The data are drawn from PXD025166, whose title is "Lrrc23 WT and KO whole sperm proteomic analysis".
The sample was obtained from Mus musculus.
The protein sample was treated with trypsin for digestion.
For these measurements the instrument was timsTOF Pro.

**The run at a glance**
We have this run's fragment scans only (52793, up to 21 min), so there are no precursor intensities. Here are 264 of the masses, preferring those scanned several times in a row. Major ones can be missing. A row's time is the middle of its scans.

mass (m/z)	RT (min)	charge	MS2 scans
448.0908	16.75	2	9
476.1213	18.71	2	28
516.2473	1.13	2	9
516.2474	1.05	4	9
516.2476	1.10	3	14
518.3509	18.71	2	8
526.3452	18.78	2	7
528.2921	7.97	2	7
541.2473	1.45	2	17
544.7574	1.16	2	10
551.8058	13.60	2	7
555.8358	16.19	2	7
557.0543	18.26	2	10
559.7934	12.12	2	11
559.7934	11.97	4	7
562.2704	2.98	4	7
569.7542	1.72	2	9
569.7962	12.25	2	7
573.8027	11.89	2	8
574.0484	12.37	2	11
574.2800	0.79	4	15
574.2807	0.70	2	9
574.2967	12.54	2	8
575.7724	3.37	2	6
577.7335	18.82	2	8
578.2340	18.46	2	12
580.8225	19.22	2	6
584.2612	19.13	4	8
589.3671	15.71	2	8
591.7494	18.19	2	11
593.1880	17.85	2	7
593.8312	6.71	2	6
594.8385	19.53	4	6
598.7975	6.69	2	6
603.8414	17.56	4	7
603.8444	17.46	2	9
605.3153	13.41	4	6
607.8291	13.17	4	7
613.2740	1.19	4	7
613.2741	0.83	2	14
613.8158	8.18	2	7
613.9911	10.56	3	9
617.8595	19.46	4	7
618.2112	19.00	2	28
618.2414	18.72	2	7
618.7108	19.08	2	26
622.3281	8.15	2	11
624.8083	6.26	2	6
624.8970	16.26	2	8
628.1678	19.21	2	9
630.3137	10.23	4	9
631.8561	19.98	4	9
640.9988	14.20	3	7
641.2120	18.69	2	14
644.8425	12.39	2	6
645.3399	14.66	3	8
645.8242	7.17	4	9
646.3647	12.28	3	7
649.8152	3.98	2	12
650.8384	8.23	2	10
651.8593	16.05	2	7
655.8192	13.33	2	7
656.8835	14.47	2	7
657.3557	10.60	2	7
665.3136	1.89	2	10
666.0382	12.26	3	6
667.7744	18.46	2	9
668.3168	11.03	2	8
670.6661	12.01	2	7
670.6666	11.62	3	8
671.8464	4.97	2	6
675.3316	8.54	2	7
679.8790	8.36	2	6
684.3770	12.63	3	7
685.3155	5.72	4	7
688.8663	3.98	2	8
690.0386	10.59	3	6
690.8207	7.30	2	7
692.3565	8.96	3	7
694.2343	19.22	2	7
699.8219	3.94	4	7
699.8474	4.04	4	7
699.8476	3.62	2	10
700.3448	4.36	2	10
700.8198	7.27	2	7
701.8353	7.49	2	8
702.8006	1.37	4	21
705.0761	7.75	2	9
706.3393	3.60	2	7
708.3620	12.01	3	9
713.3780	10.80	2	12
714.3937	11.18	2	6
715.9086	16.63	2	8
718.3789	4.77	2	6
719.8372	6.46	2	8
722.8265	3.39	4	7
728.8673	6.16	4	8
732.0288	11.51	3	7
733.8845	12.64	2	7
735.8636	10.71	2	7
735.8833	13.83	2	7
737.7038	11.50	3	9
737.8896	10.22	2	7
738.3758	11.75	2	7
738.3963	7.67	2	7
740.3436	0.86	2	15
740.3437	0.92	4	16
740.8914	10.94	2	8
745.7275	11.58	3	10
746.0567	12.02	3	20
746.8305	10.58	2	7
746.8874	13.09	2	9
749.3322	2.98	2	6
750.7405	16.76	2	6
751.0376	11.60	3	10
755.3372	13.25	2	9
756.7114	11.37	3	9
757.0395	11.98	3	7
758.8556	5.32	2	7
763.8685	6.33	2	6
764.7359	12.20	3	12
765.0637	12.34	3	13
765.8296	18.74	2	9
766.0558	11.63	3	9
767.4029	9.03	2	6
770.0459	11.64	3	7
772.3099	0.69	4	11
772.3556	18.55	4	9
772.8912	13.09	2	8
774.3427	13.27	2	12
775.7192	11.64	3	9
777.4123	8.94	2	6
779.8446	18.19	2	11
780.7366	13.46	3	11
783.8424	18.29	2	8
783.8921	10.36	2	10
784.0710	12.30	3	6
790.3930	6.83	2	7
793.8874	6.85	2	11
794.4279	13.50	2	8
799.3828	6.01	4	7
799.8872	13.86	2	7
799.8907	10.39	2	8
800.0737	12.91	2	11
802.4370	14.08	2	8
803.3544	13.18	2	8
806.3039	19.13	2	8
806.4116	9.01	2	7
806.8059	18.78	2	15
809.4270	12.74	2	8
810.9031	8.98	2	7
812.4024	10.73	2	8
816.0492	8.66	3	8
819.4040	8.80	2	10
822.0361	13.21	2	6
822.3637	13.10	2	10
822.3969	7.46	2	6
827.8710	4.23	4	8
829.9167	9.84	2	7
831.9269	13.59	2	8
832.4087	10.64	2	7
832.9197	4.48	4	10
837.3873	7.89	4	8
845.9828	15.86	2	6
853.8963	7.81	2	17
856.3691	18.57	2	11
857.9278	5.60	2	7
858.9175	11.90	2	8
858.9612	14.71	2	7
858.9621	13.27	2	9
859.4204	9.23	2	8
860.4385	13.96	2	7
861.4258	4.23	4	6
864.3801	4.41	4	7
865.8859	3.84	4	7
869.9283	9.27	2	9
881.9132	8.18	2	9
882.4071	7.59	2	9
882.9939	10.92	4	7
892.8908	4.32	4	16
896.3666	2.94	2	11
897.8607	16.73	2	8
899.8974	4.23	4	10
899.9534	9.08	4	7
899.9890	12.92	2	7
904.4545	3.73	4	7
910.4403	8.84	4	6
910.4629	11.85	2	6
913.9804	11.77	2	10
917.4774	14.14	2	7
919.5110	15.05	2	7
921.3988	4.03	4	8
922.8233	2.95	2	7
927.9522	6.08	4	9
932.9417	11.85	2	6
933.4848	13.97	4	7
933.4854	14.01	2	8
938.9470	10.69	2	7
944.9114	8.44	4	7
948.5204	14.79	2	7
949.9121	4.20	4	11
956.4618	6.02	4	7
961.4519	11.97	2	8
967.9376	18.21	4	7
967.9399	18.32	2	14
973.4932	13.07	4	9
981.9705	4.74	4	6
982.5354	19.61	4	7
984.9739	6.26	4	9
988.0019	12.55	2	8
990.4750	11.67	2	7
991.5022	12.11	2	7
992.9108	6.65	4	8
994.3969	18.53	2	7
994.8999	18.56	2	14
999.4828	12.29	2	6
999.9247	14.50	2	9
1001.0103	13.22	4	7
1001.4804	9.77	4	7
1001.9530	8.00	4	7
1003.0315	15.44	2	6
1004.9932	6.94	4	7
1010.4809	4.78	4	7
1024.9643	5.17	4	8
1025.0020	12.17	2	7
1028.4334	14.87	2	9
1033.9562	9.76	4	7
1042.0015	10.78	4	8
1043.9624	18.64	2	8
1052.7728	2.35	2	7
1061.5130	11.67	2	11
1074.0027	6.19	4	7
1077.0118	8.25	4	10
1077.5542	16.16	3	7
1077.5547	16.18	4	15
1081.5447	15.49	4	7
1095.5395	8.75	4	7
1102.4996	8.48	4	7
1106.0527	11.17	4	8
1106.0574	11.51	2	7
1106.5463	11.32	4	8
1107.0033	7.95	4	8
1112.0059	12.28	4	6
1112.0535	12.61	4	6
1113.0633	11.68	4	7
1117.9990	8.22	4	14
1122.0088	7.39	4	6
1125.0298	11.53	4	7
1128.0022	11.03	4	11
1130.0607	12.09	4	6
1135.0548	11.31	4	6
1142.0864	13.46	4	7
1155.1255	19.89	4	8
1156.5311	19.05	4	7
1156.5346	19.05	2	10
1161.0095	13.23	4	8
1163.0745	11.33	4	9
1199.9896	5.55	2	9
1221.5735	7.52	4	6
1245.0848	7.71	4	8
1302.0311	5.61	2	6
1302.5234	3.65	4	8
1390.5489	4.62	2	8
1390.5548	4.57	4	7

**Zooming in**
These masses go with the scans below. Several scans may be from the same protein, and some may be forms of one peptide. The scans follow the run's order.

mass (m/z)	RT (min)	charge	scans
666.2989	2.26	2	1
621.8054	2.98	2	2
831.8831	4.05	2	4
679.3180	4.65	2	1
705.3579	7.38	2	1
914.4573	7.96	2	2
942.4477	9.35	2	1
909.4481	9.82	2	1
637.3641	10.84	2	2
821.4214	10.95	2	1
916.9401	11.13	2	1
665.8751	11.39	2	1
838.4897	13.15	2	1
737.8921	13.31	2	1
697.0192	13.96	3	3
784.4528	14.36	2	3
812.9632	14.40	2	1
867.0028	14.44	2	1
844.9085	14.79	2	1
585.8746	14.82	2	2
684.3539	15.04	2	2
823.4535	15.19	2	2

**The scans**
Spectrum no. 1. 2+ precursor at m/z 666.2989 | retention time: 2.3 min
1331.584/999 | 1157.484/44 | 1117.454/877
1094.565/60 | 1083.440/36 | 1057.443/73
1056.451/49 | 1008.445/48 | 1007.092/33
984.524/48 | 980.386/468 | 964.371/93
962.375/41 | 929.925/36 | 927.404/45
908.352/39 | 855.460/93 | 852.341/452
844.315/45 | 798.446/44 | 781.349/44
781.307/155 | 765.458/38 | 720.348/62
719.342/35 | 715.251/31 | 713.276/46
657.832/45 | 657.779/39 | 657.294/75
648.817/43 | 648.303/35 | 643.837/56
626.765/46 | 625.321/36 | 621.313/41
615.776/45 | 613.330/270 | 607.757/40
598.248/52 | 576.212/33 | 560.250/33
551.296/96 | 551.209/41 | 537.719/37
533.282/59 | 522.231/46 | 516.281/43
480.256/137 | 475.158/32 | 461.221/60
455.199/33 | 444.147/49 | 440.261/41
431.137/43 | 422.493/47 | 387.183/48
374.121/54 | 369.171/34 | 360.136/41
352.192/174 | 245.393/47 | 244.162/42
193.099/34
Annotated peaks:
  781.307 y6
  852.341 y7 +A
  980.386 y8 +Q
  1117.454 y9 +H
  615.776 y10++ +L
  352.192 b3 +TLH
  480.256 b4 +Q
  551.296 b5 +A
  927.404 b8 +C(+57.02)TD
  1056.451 b9 +E
  387.183 y3-H2O
  962.375 y8-H2O
  533.282 b5-H2O
  455.199 b8-H2O++
  657.294 precursor-H2O++
  657.779 precursor-NH3++
  1331.584 precursor
  360.136 QAC(+57.02) internal
  374.121 DEE internal
Peptide call: TLHQAC(+57.02)TDEEK (secure)

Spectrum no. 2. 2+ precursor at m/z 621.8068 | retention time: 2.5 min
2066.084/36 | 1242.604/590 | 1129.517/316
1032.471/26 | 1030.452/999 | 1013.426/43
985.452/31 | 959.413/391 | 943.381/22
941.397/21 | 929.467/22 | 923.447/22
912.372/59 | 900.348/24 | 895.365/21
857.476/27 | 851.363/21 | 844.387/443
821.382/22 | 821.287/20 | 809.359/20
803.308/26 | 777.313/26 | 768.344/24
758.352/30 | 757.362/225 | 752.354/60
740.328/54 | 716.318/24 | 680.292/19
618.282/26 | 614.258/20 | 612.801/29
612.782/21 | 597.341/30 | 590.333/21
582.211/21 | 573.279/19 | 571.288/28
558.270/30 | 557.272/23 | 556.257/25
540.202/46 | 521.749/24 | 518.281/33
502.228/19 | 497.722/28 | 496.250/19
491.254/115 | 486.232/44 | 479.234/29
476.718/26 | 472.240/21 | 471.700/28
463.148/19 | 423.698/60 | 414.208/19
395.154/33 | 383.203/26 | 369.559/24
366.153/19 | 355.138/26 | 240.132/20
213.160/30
Annotated peaks:
  491.254 y4
  757.362 y6 +HE
  844.387 y7 +S
  959.413 y8 +D
  1030.452 y9 +A
  1129.517 y10 +V
  213.160 b2 +LV
  752.354 b7
  740.328 y6-NH3
  941.397 y8-H2O
  471.700 y8-NH3++
  1013.426 y9-NH3
  556.257 y10-H2O++
  821.382 b8-H2O
  612.801 precursor-H2O++
  1242.604 precursor
Peptide call: LVADSHESTQR (secure)

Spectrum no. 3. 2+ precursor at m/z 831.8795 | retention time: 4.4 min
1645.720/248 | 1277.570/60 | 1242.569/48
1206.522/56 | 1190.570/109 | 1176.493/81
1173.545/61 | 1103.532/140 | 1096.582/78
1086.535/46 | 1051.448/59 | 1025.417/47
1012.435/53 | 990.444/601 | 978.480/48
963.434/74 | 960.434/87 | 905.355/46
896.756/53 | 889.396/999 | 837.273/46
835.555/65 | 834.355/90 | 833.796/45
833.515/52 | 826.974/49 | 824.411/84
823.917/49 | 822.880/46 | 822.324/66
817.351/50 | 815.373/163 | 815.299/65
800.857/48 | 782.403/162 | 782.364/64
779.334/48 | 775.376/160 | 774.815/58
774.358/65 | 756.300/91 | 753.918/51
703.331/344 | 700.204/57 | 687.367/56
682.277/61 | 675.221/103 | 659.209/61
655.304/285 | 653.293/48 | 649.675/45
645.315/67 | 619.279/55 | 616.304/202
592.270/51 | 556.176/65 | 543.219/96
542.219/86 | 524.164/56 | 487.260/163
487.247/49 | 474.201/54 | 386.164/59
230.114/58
Annotated peaks:
  487.260 y4
  616.304 y5 +E
  703.331 y6 +S
  889.396 y8 +GE
  990.444 y9 +T
  1103.532 y10 +L
  1190.570 y11 +S
  386.164 b3 +(+57.02)-VDN
  774.358 b7
  960.434 b9 +GE
  1176.493 b11 +SE
  1173.545 y11-NH3
  542.219 b5-H2O
  655.304 b6-H2O
  822.880 precursor-H2O++
Peptide call: (+57.02)-VDNSSLTGESEPQSR (uncertain); VD(+57.02)NSSLTGESEPQSR (outside chance)
Localization is not certain.

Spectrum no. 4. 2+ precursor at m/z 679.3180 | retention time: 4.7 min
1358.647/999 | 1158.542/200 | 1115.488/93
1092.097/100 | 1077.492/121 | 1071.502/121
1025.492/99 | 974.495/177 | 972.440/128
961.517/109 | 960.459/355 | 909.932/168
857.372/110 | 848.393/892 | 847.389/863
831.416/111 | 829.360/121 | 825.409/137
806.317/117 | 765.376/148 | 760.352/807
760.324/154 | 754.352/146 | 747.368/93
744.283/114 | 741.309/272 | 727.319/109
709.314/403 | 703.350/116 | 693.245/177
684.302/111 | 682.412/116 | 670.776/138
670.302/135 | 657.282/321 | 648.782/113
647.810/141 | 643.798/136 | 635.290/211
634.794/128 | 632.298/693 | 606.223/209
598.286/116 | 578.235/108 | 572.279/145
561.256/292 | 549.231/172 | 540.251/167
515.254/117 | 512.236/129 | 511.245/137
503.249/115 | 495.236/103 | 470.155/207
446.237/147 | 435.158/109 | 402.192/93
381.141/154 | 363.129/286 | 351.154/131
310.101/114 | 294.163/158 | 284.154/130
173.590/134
Annotated peaks:
  446.237 y4
  561.256 y5 +D
  632.298 y6 +A
  703.350 y7 +A
  760.352 y8 +G
  847.389 y9 +S
  960.459 y10 +L
  1071.502 y11 +E(-18.01)
  1158.542 y12 +S
  643.798 y13++ +Q
  511.245 b5
  598.286 b6 +S
  634.794 y13-H2O++
  635.290 y13-NH3++
  381.141 b4-NH3
  709.314 b8-NH3
  670.302 precursor-H2O++
  848.393 y9 isotope
Peptide call: AQSE(-18.01)LSGAADEAAR (favoured); AQS(-18.01)ELSGAADEAAR (outside chance)
Localization is not certain.

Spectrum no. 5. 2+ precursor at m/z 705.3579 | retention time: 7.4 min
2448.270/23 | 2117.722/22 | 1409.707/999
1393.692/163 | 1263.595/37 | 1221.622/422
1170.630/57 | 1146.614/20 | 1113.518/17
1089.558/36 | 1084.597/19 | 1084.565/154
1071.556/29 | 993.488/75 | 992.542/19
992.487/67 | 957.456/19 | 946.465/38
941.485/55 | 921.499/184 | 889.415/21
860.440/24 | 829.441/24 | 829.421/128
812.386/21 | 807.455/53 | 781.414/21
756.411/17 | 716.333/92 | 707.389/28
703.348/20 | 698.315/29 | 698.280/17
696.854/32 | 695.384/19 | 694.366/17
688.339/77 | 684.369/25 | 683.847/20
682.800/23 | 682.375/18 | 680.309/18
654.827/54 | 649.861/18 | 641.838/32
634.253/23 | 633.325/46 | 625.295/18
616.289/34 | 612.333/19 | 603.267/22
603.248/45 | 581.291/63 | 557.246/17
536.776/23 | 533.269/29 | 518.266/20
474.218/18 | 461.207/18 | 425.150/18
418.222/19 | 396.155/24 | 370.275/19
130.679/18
Annotated peaks:
  418.222 y4
  581.291 y5 +Y
  694.366 y6 +L
  807.455 y7 +I
  921.499 y8 +N
  1084.565 y9 +Y
  1221.622 y10 +H
  654.827 y11++ +S
  603.248 b5
  716.333 b6 +I
  829.421 b7 +L
  992.487 b8 +Y
  1263.595 b11 +AAE
  698.315 b6-H2O
  812.386 b7-NH3
  688.339 a6
  1409.707 precursor
  993.488 b8 isotope
Peptide call: TSHYNILYAAEK (secure)

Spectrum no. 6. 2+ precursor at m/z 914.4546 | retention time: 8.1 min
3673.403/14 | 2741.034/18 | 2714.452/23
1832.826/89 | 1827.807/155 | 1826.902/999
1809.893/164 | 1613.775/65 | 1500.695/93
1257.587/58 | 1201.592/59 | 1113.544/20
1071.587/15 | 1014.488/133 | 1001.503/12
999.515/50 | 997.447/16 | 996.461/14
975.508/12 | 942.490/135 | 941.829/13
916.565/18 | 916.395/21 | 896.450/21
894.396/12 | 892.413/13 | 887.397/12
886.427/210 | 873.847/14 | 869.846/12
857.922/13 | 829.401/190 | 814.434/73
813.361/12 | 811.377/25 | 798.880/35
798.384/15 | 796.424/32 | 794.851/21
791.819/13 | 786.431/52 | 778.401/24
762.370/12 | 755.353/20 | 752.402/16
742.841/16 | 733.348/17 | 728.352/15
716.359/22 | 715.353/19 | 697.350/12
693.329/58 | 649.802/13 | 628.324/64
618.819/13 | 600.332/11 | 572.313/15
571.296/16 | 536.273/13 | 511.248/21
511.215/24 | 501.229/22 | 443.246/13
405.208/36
Annotated peaks:
  405.208 y3 +TER
  829.401 y7
  886.427 y8 +G
  1014.488 y9 +Q
  1113.544 y10 +V
  1257.587 y12 +GS
  693.329 y13++ +Q
  1500.695 y14 +D
  1613.775 y15 +L
  857.922 y16++ +T
  443.246 b4
  628.324 b6 +QG
  715.353 b7 +S
  814.434 b8 +V
  942.490 b9 +Q
  999.515 b10 +G
  996.461 y9-H2O
  997.447 y9-NH3
  798.384 y15-H2O++
  798.880 y15-NH3++
  697.350 b7-H2O
  796.424 b8-H2O
  600.332 a6
  786.431 a8
Peptide call: LTLDQGSVQGPPTETER (secure)

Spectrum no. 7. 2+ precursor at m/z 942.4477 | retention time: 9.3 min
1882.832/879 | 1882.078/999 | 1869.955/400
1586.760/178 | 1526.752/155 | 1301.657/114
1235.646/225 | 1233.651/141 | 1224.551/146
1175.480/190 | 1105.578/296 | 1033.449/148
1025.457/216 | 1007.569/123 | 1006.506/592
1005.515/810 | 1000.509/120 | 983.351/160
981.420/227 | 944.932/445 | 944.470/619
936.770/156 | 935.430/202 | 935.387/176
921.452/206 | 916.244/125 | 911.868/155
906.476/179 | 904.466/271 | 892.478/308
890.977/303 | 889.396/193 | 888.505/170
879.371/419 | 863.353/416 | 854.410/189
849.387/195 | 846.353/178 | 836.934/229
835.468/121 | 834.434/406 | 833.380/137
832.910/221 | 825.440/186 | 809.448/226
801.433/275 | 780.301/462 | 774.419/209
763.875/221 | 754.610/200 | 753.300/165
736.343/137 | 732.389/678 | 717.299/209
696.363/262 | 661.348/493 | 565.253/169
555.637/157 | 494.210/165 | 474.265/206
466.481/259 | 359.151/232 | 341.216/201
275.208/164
Annotated peaks:
  661.348 y6
  732.389 y7 +A
  904.466 y9 +AT
  1005.515 y10 +T
  359.151 b4
  780.301 b7 +YEE
  879.371 b8 +V
  832.910 y16-NH3++
  1033.449 b10-H2O
Peptide call: SDGVYEEVTATASQTTPK (probable)

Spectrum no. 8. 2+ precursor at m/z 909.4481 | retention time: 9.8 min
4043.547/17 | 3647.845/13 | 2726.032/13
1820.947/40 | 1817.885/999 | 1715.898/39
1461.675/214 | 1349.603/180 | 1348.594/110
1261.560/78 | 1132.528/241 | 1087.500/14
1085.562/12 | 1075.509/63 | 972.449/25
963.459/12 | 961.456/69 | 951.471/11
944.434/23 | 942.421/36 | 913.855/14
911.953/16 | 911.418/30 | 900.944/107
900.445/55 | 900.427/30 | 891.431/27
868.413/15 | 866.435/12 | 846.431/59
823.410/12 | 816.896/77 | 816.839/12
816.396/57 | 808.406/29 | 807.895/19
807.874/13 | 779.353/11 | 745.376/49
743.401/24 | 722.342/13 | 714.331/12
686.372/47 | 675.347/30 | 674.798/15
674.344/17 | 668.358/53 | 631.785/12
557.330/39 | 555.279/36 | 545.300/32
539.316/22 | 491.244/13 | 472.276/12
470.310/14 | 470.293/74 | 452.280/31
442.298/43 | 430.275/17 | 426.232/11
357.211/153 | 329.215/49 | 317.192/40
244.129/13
Annotated peaks:
  317.192 y3 +AAR
  430.275 y4 +I
  545.300 y5 +D
  674.344 y6 +E
  745.376 y7 +A
  846.431 y8 +T
  961.456 y9 +D
  1075.509 y10 +N
  1132.528 y11 +G
  1261.560 y12 +E
  1348.594 y13 +S
  674.798 y13++
  1461.675 y14 +I
  816.396 y16++ +GI
  244.129 b3 +SVG
  357.211 b4 +I
  470.293 b5 +I
  557.330 b6 +S
  686.372 b7 +E
  743.401 b8 +G
  972.449 b10 +ND
  944.434 y9-NH3
  722.342 y14-H2O++
  807.874 y16-NH3++
  452.280 b5-H2O
  539.316 b6-H2O
  668.358 b7-H2O
  329.215 a4
  442.298 a5
  900.445 precursor-H2O++
  900.944 precursor-NH3++
  1817.885 precursor
  816.896 y16++ isotope
  1349.603 y13 isotope
Peptide call: SVGIISEGNDTAEDIAAR (secure)

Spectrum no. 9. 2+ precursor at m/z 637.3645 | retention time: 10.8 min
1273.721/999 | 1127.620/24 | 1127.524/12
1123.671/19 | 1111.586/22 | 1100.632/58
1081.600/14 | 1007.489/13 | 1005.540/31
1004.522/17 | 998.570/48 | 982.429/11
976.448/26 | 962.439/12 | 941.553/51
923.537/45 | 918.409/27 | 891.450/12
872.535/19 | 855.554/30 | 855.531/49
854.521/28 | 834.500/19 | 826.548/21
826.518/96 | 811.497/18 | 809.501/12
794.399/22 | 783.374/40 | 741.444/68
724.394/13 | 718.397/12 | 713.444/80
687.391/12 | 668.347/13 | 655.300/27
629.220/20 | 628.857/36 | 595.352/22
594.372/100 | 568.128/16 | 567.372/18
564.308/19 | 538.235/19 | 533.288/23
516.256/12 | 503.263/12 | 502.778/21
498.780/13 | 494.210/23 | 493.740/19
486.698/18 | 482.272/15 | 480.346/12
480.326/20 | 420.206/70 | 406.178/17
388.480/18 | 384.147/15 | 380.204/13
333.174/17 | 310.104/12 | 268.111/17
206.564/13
Annotated peaks:
  333.174 y3 +GEK
  420.206 y4 +S
  533.288 y5 +L
  794.399 y7 +NF
  1004.522 y9 +PL
  502.778 y9++
  480.326 b4
  594.372 b5 +N
  741.444 b6 +F
  854.521 b7 +L
  941.553 b8 +S
  998.570 b9 +G
  1127.620 b10 +E
  564.308 b10++
  516.256 y5-NH3
  923.537 b8-H2O
  713.444 a6
  628.857 precursor-NH3++
  1273.721 precursor
Peptide call: RLPLNFLSGEK (secure)

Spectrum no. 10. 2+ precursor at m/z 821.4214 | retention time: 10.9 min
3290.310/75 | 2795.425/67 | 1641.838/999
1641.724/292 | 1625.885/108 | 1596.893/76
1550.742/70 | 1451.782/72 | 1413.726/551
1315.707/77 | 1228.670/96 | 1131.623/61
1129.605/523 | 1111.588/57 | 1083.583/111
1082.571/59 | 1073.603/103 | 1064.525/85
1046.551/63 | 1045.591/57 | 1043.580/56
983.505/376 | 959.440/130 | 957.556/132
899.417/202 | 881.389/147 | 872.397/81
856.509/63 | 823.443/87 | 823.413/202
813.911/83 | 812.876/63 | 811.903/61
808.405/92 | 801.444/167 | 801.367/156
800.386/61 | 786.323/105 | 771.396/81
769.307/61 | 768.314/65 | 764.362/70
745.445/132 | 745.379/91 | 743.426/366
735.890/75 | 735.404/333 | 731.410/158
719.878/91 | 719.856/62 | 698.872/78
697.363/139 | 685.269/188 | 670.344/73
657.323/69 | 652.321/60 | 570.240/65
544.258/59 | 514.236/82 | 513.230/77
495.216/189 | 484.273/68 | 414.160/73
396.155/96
Annotated peaks:
  743.426 y7
  856.509 y8 +I
  957.556 y9 +T
  1129.605 y11 +GD
  1228.670 y12 +V
  1315.707 y13 +S
  414.160 b4
  513.230 b5 +V
  685.269 b7 +GD
  786.323 b8 +T
  899.417 b9 +I
  1111.588 y11-H2O
  1451.782 y15-H2O
  396.155 b4-H2O
  495.216 b5-H2O
  768.314 b8-H2O
  881.389 b9-H2O
Peptide call: (+57.02)-DPGSVGDTIPSAELVK (outside chance); D(+57.02)PGSVGDTIPSAELVK (outside chance)
Localization is not certain.

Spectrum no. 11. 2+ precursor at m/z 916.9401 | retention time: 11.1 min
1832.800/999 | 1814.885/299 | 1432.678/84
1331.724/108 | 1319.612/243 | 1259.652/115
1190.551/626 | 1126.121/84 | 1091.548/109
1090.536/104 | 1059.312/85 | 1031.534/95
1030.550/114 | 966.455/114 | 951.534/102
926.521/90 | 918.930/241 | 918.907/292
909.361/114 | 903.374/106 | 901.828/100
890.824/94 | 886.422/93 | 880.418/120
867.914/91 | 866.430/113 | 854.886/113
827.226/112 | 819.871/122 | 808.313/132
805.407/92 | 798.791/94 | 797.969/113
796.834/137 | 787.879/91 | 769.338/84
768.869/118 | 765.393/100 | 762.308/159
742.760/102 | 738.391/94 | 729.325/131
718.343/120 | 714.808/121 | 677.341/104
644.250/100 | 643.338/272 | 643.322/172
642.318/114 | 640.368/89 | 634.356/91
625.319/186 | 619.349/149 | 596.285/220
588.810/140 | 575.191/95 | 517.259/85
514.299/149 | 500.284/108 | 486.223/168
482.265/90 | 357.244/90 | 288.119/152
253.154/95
Annotated peaks:
  619.349 y5
  805.407 y7 +AD
  1190.551 y10 +PQC(+57.02)
  1319.612 y11 +E
  1432.678 y12 +L
  866.430 y15++ +EGL
  288.119 b3 +TEG
  643.322 b6 +LLE
  625.319 b6-H2O
Peptide call: TEGLLEPQC(+57.02)ADAPLYR (probable)

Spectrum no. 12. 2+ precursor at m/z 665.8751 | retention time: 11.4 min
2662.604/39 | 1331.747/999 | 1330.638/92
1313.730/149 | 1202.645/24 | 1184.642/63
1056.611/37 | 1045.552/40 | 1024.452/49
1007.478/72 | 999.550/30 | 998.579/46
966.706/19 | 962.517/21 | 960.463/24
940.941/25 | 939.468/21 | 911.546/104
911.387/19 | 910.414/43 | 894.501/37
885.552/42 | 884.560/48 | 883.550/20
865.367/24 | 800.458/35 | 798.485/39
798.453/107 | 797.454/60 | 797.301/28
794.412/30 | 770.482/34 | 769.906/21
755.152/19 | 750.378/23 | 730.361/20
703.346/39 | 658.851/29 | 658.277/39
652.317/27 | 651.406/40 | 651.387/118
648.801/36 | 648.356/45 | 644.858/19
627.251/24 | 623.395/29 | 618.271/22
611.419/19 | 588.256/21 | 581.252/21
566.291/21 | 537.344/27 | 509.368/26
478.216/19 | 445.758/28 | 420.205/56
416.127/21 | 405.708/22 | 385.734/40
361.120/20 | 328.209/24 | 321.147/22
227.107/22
Annotated peaks:
  420.205 y4
  794.412 y7 +NFL
  537.344 b4
  651.387 b5 +N
  798.453 b6 +F
  911.546 b7 +L
  998.579 b8 +S
  1184.642 b10 +GE
  894.501 b7-NH3
  623.395 a5
  883.550 a7
Peptide call: (+57.02)-RLPLNFLSGEK (uncertain)

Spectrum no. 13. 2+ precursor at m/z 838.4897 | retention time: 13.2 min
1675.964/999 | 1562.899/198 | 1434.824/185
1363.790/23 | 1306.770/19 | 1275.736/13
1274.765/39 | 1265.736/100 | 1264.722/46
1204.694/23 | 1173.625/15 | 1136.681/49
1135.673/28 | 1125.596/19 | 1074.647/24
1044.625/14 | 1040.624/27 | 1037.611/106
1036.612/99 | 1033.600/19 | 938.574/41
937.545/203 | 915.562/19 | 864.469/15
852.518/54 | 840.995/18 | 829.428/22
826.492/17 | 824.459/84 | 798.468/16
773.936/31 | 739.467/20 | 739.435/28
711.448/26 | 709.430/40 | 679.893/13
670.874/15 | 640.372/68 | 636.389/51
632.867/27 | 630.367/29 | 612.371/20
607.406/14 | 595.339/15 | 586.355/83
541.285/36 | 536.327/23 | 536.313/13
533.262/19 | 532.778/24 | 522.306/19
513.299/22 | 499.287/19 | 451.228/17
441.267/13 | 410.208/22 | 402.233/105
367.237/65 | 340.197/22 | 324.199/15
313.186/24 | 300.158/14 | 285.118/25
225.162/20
Annotated peaks:
  402.233 y4
  586.355 y6 +LA
  824.459 y8 +TH
  937.545 y9 +I
  1036.612 y10 +V
  1135.673 y11 +V
  1264.722 y12 +E
  632.867 y12++
  1363.790 y13 +V
  1434.824 y14 +A
  1562.899 y15 +Q
  313.186 b3 +LQA
  640.372 b6 +VEV
  739.435 b7 +V
  852.518 b8 +I
  612.371 a6
  1675.964 precursor
  441.267 EVVI internal
  1037.611 y10 isotope
Peptide call: LQAVEVVITHLAPGTK (secure)

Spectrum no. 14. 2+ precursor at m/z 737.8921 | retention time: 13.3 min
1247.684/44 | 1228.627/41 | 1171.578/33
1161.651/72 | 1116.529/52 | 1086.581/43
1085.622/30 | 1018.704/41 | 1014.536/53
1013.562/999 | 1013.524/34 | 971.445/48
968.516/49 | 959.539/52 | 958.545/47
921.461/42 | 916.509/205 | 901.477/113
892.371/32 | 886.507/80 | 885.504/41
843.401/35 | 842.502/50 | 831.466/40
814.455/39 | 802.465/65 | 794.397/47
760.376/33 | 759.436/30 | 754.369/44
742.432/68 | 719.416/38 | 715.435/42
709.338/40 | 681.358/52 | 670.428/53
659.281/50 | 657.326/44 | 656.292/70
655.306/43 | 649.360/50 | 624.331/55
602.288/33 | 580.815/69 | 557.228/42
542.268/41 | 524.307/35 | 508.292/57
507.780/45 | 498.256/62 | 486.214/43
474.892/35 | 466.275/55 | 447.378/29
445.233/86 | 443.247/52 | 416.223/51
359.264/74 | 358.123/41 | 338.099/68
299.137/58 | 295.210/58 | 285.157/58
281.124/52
Annotated peaks:
  359.264 y3 +VLK
  715.435 y6 +IEN
  802.465 y7 +S
  916.509 y8 +N
  1013.562 y9 +P
  580.815 y10++ +F
  1247.684 y11 +S
  624.331 y11++
  681.358 y12++ +N
  760.376 b7
  1116.529 b10 +IEN
  542.268 b5-NH3
  656.292 b6-NH3
  281.124 PNS-H2O internal
  299.137 PNS internal
  655.306 PNSIEN internal
Peptide call: LNSFPNSIENVLK (secure)

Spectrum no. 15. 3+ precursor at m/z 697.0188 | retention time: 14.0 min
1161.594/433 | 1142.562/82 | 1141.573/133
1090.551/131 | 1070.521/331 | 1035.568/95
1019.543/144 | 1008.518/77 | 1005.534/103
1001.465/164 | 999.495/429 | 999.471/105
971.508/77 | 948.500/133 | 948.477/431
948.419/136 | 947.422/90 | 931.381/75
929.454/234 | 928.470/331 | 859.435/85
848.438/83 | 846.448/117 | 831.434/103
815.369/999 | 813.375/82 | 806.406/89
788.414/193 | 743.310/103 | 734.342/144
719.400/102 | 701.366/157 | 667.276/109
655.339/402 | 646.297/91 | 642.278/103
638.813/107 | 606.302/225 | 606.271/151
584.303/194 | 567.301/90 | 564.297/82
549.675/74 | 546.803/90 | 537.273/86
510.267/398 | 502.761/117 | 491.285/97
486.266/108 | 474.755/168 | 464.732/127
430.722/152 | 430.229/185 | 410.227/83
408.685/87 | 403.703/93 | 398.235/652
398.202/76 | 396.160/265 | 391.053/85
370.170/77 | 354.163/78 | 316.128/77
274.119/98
Annotated peaks:
  398.235 y4
  584.303 y6 +GE
  655.339 y7 +A
  815.369 y8 +C(+57.02)
  928.470 y9 +L
  464.732 y9++
  999.495 y10 +A
  1070.521 y11 +A
  1141.573 y12 +A
  396.160 b4
  606.302 b6 +PL
  806.406 b8 +LS
  948.500 b10 +AA
  474.755 b10++
  1019.543 b11 +A
  510.267 b11++
  1090.551 b12 +A
  1161.594 b13 +A
  701.366 b7-H2O
  788.414 b8-H2O
  859.435 b9-H2O
  430.229 b9-H2O++
  430.722 b9-NH3++
  537.273 b12-NH3++
  274.119 LC(+57.02) internal
Peptide call: SHGNPLLSAAAAALC(+57.02)AGEPGPK (secure)

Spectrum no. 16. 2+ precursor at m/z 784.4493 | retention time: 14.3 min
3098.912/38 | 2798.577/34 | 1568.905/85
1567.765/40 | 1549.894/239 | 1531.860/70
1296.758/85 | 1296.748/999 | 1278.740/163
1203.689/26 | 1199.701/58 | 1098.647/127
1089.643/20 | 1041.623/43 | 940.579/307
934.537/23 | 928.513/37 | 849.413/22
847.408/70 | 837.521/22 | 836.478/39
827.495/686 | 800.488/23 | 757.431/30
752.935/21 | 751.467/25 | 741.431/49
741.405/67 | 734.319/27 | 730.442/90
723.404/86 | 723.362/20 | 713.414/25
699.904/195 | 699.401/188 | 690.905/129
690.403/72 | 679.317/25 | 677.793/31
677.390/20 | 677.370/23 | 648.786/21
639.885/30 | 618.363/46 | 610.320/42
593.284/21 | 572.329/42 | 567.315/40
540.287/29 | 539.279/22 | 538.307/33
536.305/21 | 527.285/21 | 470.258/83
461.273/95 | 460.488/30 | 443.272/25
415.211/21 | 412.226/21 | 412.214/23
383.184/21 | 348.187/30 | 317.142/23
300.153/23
Annotated peaks:
  348.187 y4
  461.273 y5 +L
  730.442 y8 +LGV
  827.495 y9 +P
  940.579 y10 +L
  1041.623 y11 +T
  1098.647 y12 +G
  1199.701 y13 +T
  1296.748 y14 +P
  699.401 y15++ +T
  470.258 b5
  527.285 b6 +G
  741.405 b8 +TL
  713.414 y8-NH3
  1278.740 y14-H2O
  690.403 y15-H2O++
  610.320 b7-H2O
  723.404 b8-H2O
  300.153 TPT internal
  567.315 PTGTLP internal
  699.904 y15++ isotope
Peptide call: GLTPTGTLPLGVLSGGK (secure)

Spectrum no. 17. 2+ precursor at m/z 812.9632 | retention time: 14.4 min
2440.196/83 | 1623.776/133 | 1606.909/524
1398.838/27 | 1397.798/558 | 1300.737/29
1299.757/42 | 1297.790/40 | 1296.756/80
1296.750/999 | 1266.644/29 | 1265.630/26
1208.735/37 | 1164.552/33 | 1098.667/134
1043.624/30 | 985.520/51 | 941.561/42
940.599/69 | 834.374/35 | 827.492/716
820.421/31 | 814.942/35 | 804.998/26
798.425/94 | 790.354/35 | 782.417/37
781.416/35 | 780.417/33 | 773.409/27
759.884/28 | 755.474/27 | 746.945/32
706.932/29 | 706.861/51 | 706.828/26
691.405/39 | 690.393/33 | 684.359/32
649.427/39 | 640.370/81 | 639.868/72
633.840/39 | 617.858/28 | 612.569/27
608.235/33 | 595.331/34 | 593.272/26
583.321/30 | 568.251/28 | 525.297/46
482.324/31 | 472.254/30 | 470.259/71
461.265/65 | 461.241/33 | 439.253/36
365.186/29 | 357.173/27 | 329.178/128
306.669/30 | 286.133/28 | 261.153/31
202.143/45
Annotated peaks:
  261.153 y3 +GGK
  461.265 y5 +LS
  827.492 y9
  940.599 y10 +L
  1098.667 y12 +GT
  1296.750 y14 +PT
  1397.798 y15 +T
  329.178 b3 +(+57.02)-GLT
  798.425 b8
  639.868 y14-H2O++
  640.370 y14-NH3++
  690.393 y15-H2O++
  746.945 y16-H2O++
  780.417 b8-H2O
  357.173 TPTG internal
  470.259 PTGTL internal
Peptide call: (+57.02)-GLTPTGTLPLGVLSGGK (uncertain)

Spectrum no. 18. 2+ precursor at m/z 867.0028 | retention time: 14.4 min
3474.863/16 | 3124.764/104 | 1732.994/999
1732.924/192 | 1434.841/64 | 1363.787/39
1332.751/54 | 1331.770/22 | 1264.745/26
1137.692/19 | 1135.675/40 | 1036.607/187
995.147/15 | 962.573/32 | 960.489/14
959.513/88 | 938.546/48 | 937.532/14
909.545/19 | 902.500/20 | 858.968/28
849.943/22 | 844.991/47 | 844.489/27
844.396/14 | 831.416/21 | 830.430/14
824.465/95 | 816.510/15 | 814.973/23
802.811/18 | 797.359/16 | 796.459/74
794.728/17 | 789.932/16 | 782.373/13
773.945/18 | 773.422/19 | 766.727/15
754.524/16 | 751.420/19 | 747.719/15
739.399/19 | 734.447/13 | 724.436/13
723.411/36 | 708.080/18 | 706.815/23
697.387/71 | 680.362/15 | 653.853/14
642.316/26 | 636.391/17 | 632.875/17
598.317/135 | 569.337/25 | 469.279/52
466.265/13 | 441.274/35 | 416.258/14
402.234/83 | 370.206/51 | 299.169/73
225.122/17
Against scan 13, the neutral mass is about 57.03 Da heavier. Recurring here: that scan's y8, y9, y10, y11, y12, y12++, y13 and y14. Moved by the same mass: scan 13's b3 to 370.206, b6 to 697.387, b7 to 796.459, b8 to 909.545.
Annotated peaks:
  402.234 y4
  723.411 y7 +HLA
  824.465 y8 +T
  937.532 y9 +I
  1036.607 y10 +V
  1135.675 y11 +V
  1264.745 y12 +E
  632.875 y12++
  1363.787 y13 +V
  1434.841 y14 +A
  299.169 b2 +(+57.02)-LQ
  370.206 b3 +A
  469.279 b4 +V
  598.317 b5 +E
  697.387 b6 +V
  796.459 b7 +V
  909.545 b8 +I
  1331.770 b12
  569.337 y6-NH3
  773.422 y15-NH3++
  680.362 b6-NH3
  1732.994 precursor
Peptide call: (+57.02)-LQAVEVVITHLAPGTK (favoured)

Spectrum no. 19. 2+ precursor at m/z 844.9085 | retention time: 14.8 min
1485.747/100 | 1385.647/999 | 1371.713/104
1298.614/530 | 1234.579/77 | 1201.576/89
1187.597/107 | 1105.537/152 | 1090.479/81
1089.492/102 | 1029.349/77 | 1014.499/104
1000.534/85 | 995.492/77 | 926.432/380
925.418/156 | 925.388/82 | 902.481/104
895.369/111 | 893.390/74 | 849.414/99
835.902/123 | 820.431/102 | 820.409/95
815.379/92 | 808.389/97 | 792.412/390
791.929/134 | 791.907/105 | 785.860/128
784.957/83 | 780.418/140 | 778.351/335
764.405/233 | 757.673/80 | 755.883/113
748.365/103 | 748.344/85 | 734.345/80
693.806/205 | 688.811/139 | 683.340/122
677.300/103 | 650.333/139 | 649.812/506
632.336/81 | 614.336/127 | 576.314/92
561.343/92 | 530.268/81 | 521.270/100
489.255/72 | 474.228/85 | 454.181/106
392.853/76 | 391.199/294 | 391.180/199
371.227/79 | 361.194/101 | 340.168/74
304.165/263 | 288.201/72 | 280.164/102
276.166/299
Annotated peaks:
  288.201 y2 +LR
  677.300 y5 +DC(+57.02)N
  778.351 y6 +T
  925.418 y7 +F
  1201.576 y9 +IY
  1298.614 y10 +P
  649.812 y10++
  1385.647 y11 +S
  304.165 b2 +(+57.02)-FV
  391.199 b3 +S
  764.405 b6 +PIY
  734.345 y12-NH3++
  276.166 a2
  835.902 precursor-H2O++
Peptide call: (+57.02)-FVSPIYFTDC(+57.02)NLR (favoured)

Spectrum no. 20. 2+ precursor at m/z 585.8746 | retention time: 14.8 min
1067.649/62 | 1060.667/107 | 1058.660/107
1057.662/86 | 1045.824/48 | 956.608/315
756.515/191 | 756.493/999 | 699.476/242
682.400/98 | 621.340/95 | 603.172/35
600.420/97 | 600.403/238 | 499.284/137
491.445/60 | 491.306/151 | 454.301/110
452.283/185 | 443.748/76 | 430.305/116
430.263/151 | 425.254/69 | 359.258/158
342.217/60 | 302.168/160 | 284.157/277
Annotated peaks:
  359.258 y3 +LVK
  430.305 y4 +A
  600.403 y6 +IG
  699.476 y7 +V
  756.493 y8 +G
  956.608 y10 +SL
  1057.662 y11 +T
  302.168 b3 +LTS
  284.157 b3-H2O
  1058.660 y11 isotope
Peptide call: LTSLGVIGALVK (secure)

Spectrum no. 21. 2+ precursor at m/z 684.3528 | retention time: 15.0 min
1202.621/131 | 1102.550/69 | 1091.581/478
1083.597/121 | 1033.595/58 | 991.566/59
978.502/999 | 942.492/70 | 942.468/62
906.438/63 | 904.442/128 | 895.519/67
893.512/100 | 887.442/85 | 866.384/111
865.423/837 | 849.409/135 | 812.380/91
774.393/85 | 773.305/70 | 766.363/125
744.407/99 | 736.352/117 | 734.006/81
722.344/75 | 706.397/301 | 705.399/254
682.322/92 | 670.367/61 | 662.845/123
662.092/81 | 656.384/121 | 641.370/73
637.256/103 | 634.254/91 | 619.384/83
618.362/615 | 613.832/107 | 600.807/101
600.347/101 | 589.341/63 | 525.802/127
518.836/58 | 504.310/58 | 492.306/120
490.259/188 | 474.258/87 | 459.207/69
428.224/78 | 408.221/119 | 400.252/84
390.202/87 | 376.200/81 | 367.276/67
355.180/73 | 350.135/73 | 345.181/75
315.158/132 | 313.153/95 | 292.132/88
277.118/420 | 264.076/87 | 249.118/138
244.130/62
Annotated peaks:
  408.221 y3 +FNK
  618.362 y5 +PL
  705.399 y6 +S
  865.423 y7 +C(+57.02)
  978.502 y8 +L
  1091.581 y9 +L
  277.118 b2 +FE
  390.202 b3 +L
  244.130 y2-NH3
  1202.621 y10-H2O
  942.468 b8-H2O
Peptide call: FELLC(+57.02)SPLFNK (secure)

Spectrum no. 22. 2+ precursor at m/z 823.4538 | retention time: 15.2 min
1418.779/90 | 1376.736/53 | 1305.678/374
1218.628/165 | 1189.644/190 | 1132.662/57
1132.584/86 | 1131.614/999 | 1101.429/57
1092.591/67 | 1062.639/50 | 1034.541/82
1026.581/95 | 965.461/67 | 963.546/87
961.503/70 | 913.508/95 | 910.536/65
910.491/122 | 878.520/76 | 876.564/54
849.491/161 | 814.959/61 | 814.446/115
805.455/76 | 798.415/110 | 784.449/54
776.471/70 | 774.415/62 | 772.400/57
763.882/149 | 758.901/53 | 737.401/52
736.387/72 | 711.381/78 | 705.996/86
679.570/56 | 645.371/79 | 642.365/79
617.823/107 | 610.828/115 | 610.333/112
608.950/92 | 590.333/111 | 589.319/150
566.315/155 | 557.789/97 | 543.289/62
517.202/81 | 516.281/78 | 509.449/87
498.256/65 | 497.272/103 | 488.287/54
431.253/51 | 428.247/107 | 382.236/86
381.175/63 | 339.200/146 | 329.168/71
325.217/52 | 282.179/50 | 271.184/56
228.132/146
Annotated peaks:
  488.287 y4
  589.319 y5 +T
  736.387 y6 +F
  849.491 y7 +L
  1034.541 y9 +GQ
  1131.614 y10 +P
  566.315 y10++
  1218.628 y11 +S
  1305.678 y12 +S
  1418.779 y13 +L
  228.132 b2 +VQ
  428.247 b4 +LS
  910.491 b9
  557.789 y10-NH3++
  497.272 b5-H2O
  498.256 b5-NH3
  814.446 precursor-H2O++
  543.289 PGQLF internal
Peptide call: VQLSSPGQLFTALER (probable)

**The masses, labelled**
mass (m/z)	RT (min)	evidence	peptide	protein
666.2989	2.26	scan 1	TLHQAC(+57.02)TDEEK	Dnaaf5
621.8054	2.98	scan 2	LVADSHESTQR	Psme4
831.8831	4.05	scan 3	(+57.02)-VDNSSLTGESEPQSR (uncertain)	Atp1a4, if the peptide is right
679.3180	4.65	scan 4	AQSE(-18.01)LSGAADEAAR (site uncertain)	Atp5f1d
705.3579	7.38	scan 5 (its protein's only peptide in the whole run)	TSHYNILYAAEK	Otub2 (rests on one peptide)
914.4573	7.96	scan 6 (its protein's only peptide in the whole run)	LTLDQGSVQGPPTETER	Tubgcp2 (rests on one peptide)
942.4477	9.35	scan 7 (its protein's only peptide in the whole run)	SDGVYEEVTATASQTTPK	Fcgr1 (rests on one peptide)
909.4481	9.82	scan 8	SVGIISEGNDTAEDIAAR	Atp1a4
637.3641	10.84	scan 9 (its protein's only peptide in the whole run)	RLPLNFLSGEK	Naa15 (rests on one peptide)
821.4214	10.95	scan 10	(+57.02)-DPGSVGDTIPSAELVK (only a guess)	Psme4, if the peptide is right
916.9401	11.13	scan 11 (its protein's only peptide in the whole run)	TEGLLEPQC(+57.02)ADAPLYR	Ccdc117 (rests on one peptide)
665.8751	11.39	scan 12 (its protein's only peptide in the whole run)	(+57.02)-RLPLNFLSGEK (only a guess)	Naa15, if the peptide is right (rests on one peptide)
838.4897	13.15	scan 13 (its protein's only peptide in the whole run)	LQAVEVVITHLAPGTK	Carhsp1 (rests on one peptide)
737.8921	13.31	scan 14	LNSFPNSIENVLK	Psme4
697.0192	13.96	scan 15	SHGNPLLSAAAAALC(+57.02)AGEPGPK	Man2c1
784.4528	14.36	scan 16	GLTPTGTLPLGVLSGGK	Ppp3cc
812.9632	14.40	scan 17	(+57.02)-GLTPTGTLPLGVLSGGK (only a guess)	Ppp3cc, if the peptide is right
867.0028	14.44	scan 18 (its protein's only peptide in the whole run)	(+57.02)-LQAVEVVITHLAPGTK (uncertain)	Carhsp1, if the peptide is right (rests on one peptide)
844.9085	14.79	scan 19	(+57.02)-FVSPIYFTDC(+57.02)NLR (uncertain)	Man2c1, if the peptide is right
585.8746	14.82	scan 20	LTSLGVIGALVK	Cnot9
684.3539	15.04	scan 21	FELLC(+57.02)SPLFNK	Hspa14
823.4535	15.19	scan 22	VQLSSPGQLFTALER	Man2c1

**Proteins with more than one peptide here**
- Scans 2 and 14: 2 peptides of Proteasome activator complex subunit 4 (Psme4, Q5SSW2). These scans cover residues 162-174 and 1367-1377 of its 1843 residues. Scan 10 may belong here too.
- Scans 15 and 22: 2 peptides of Alpha-mannosidase 2C1 (Man2c1, Q91W89). These scans cover residues 487-501 and 600-621 of its 1039 residues. Scan 19 may belong here too.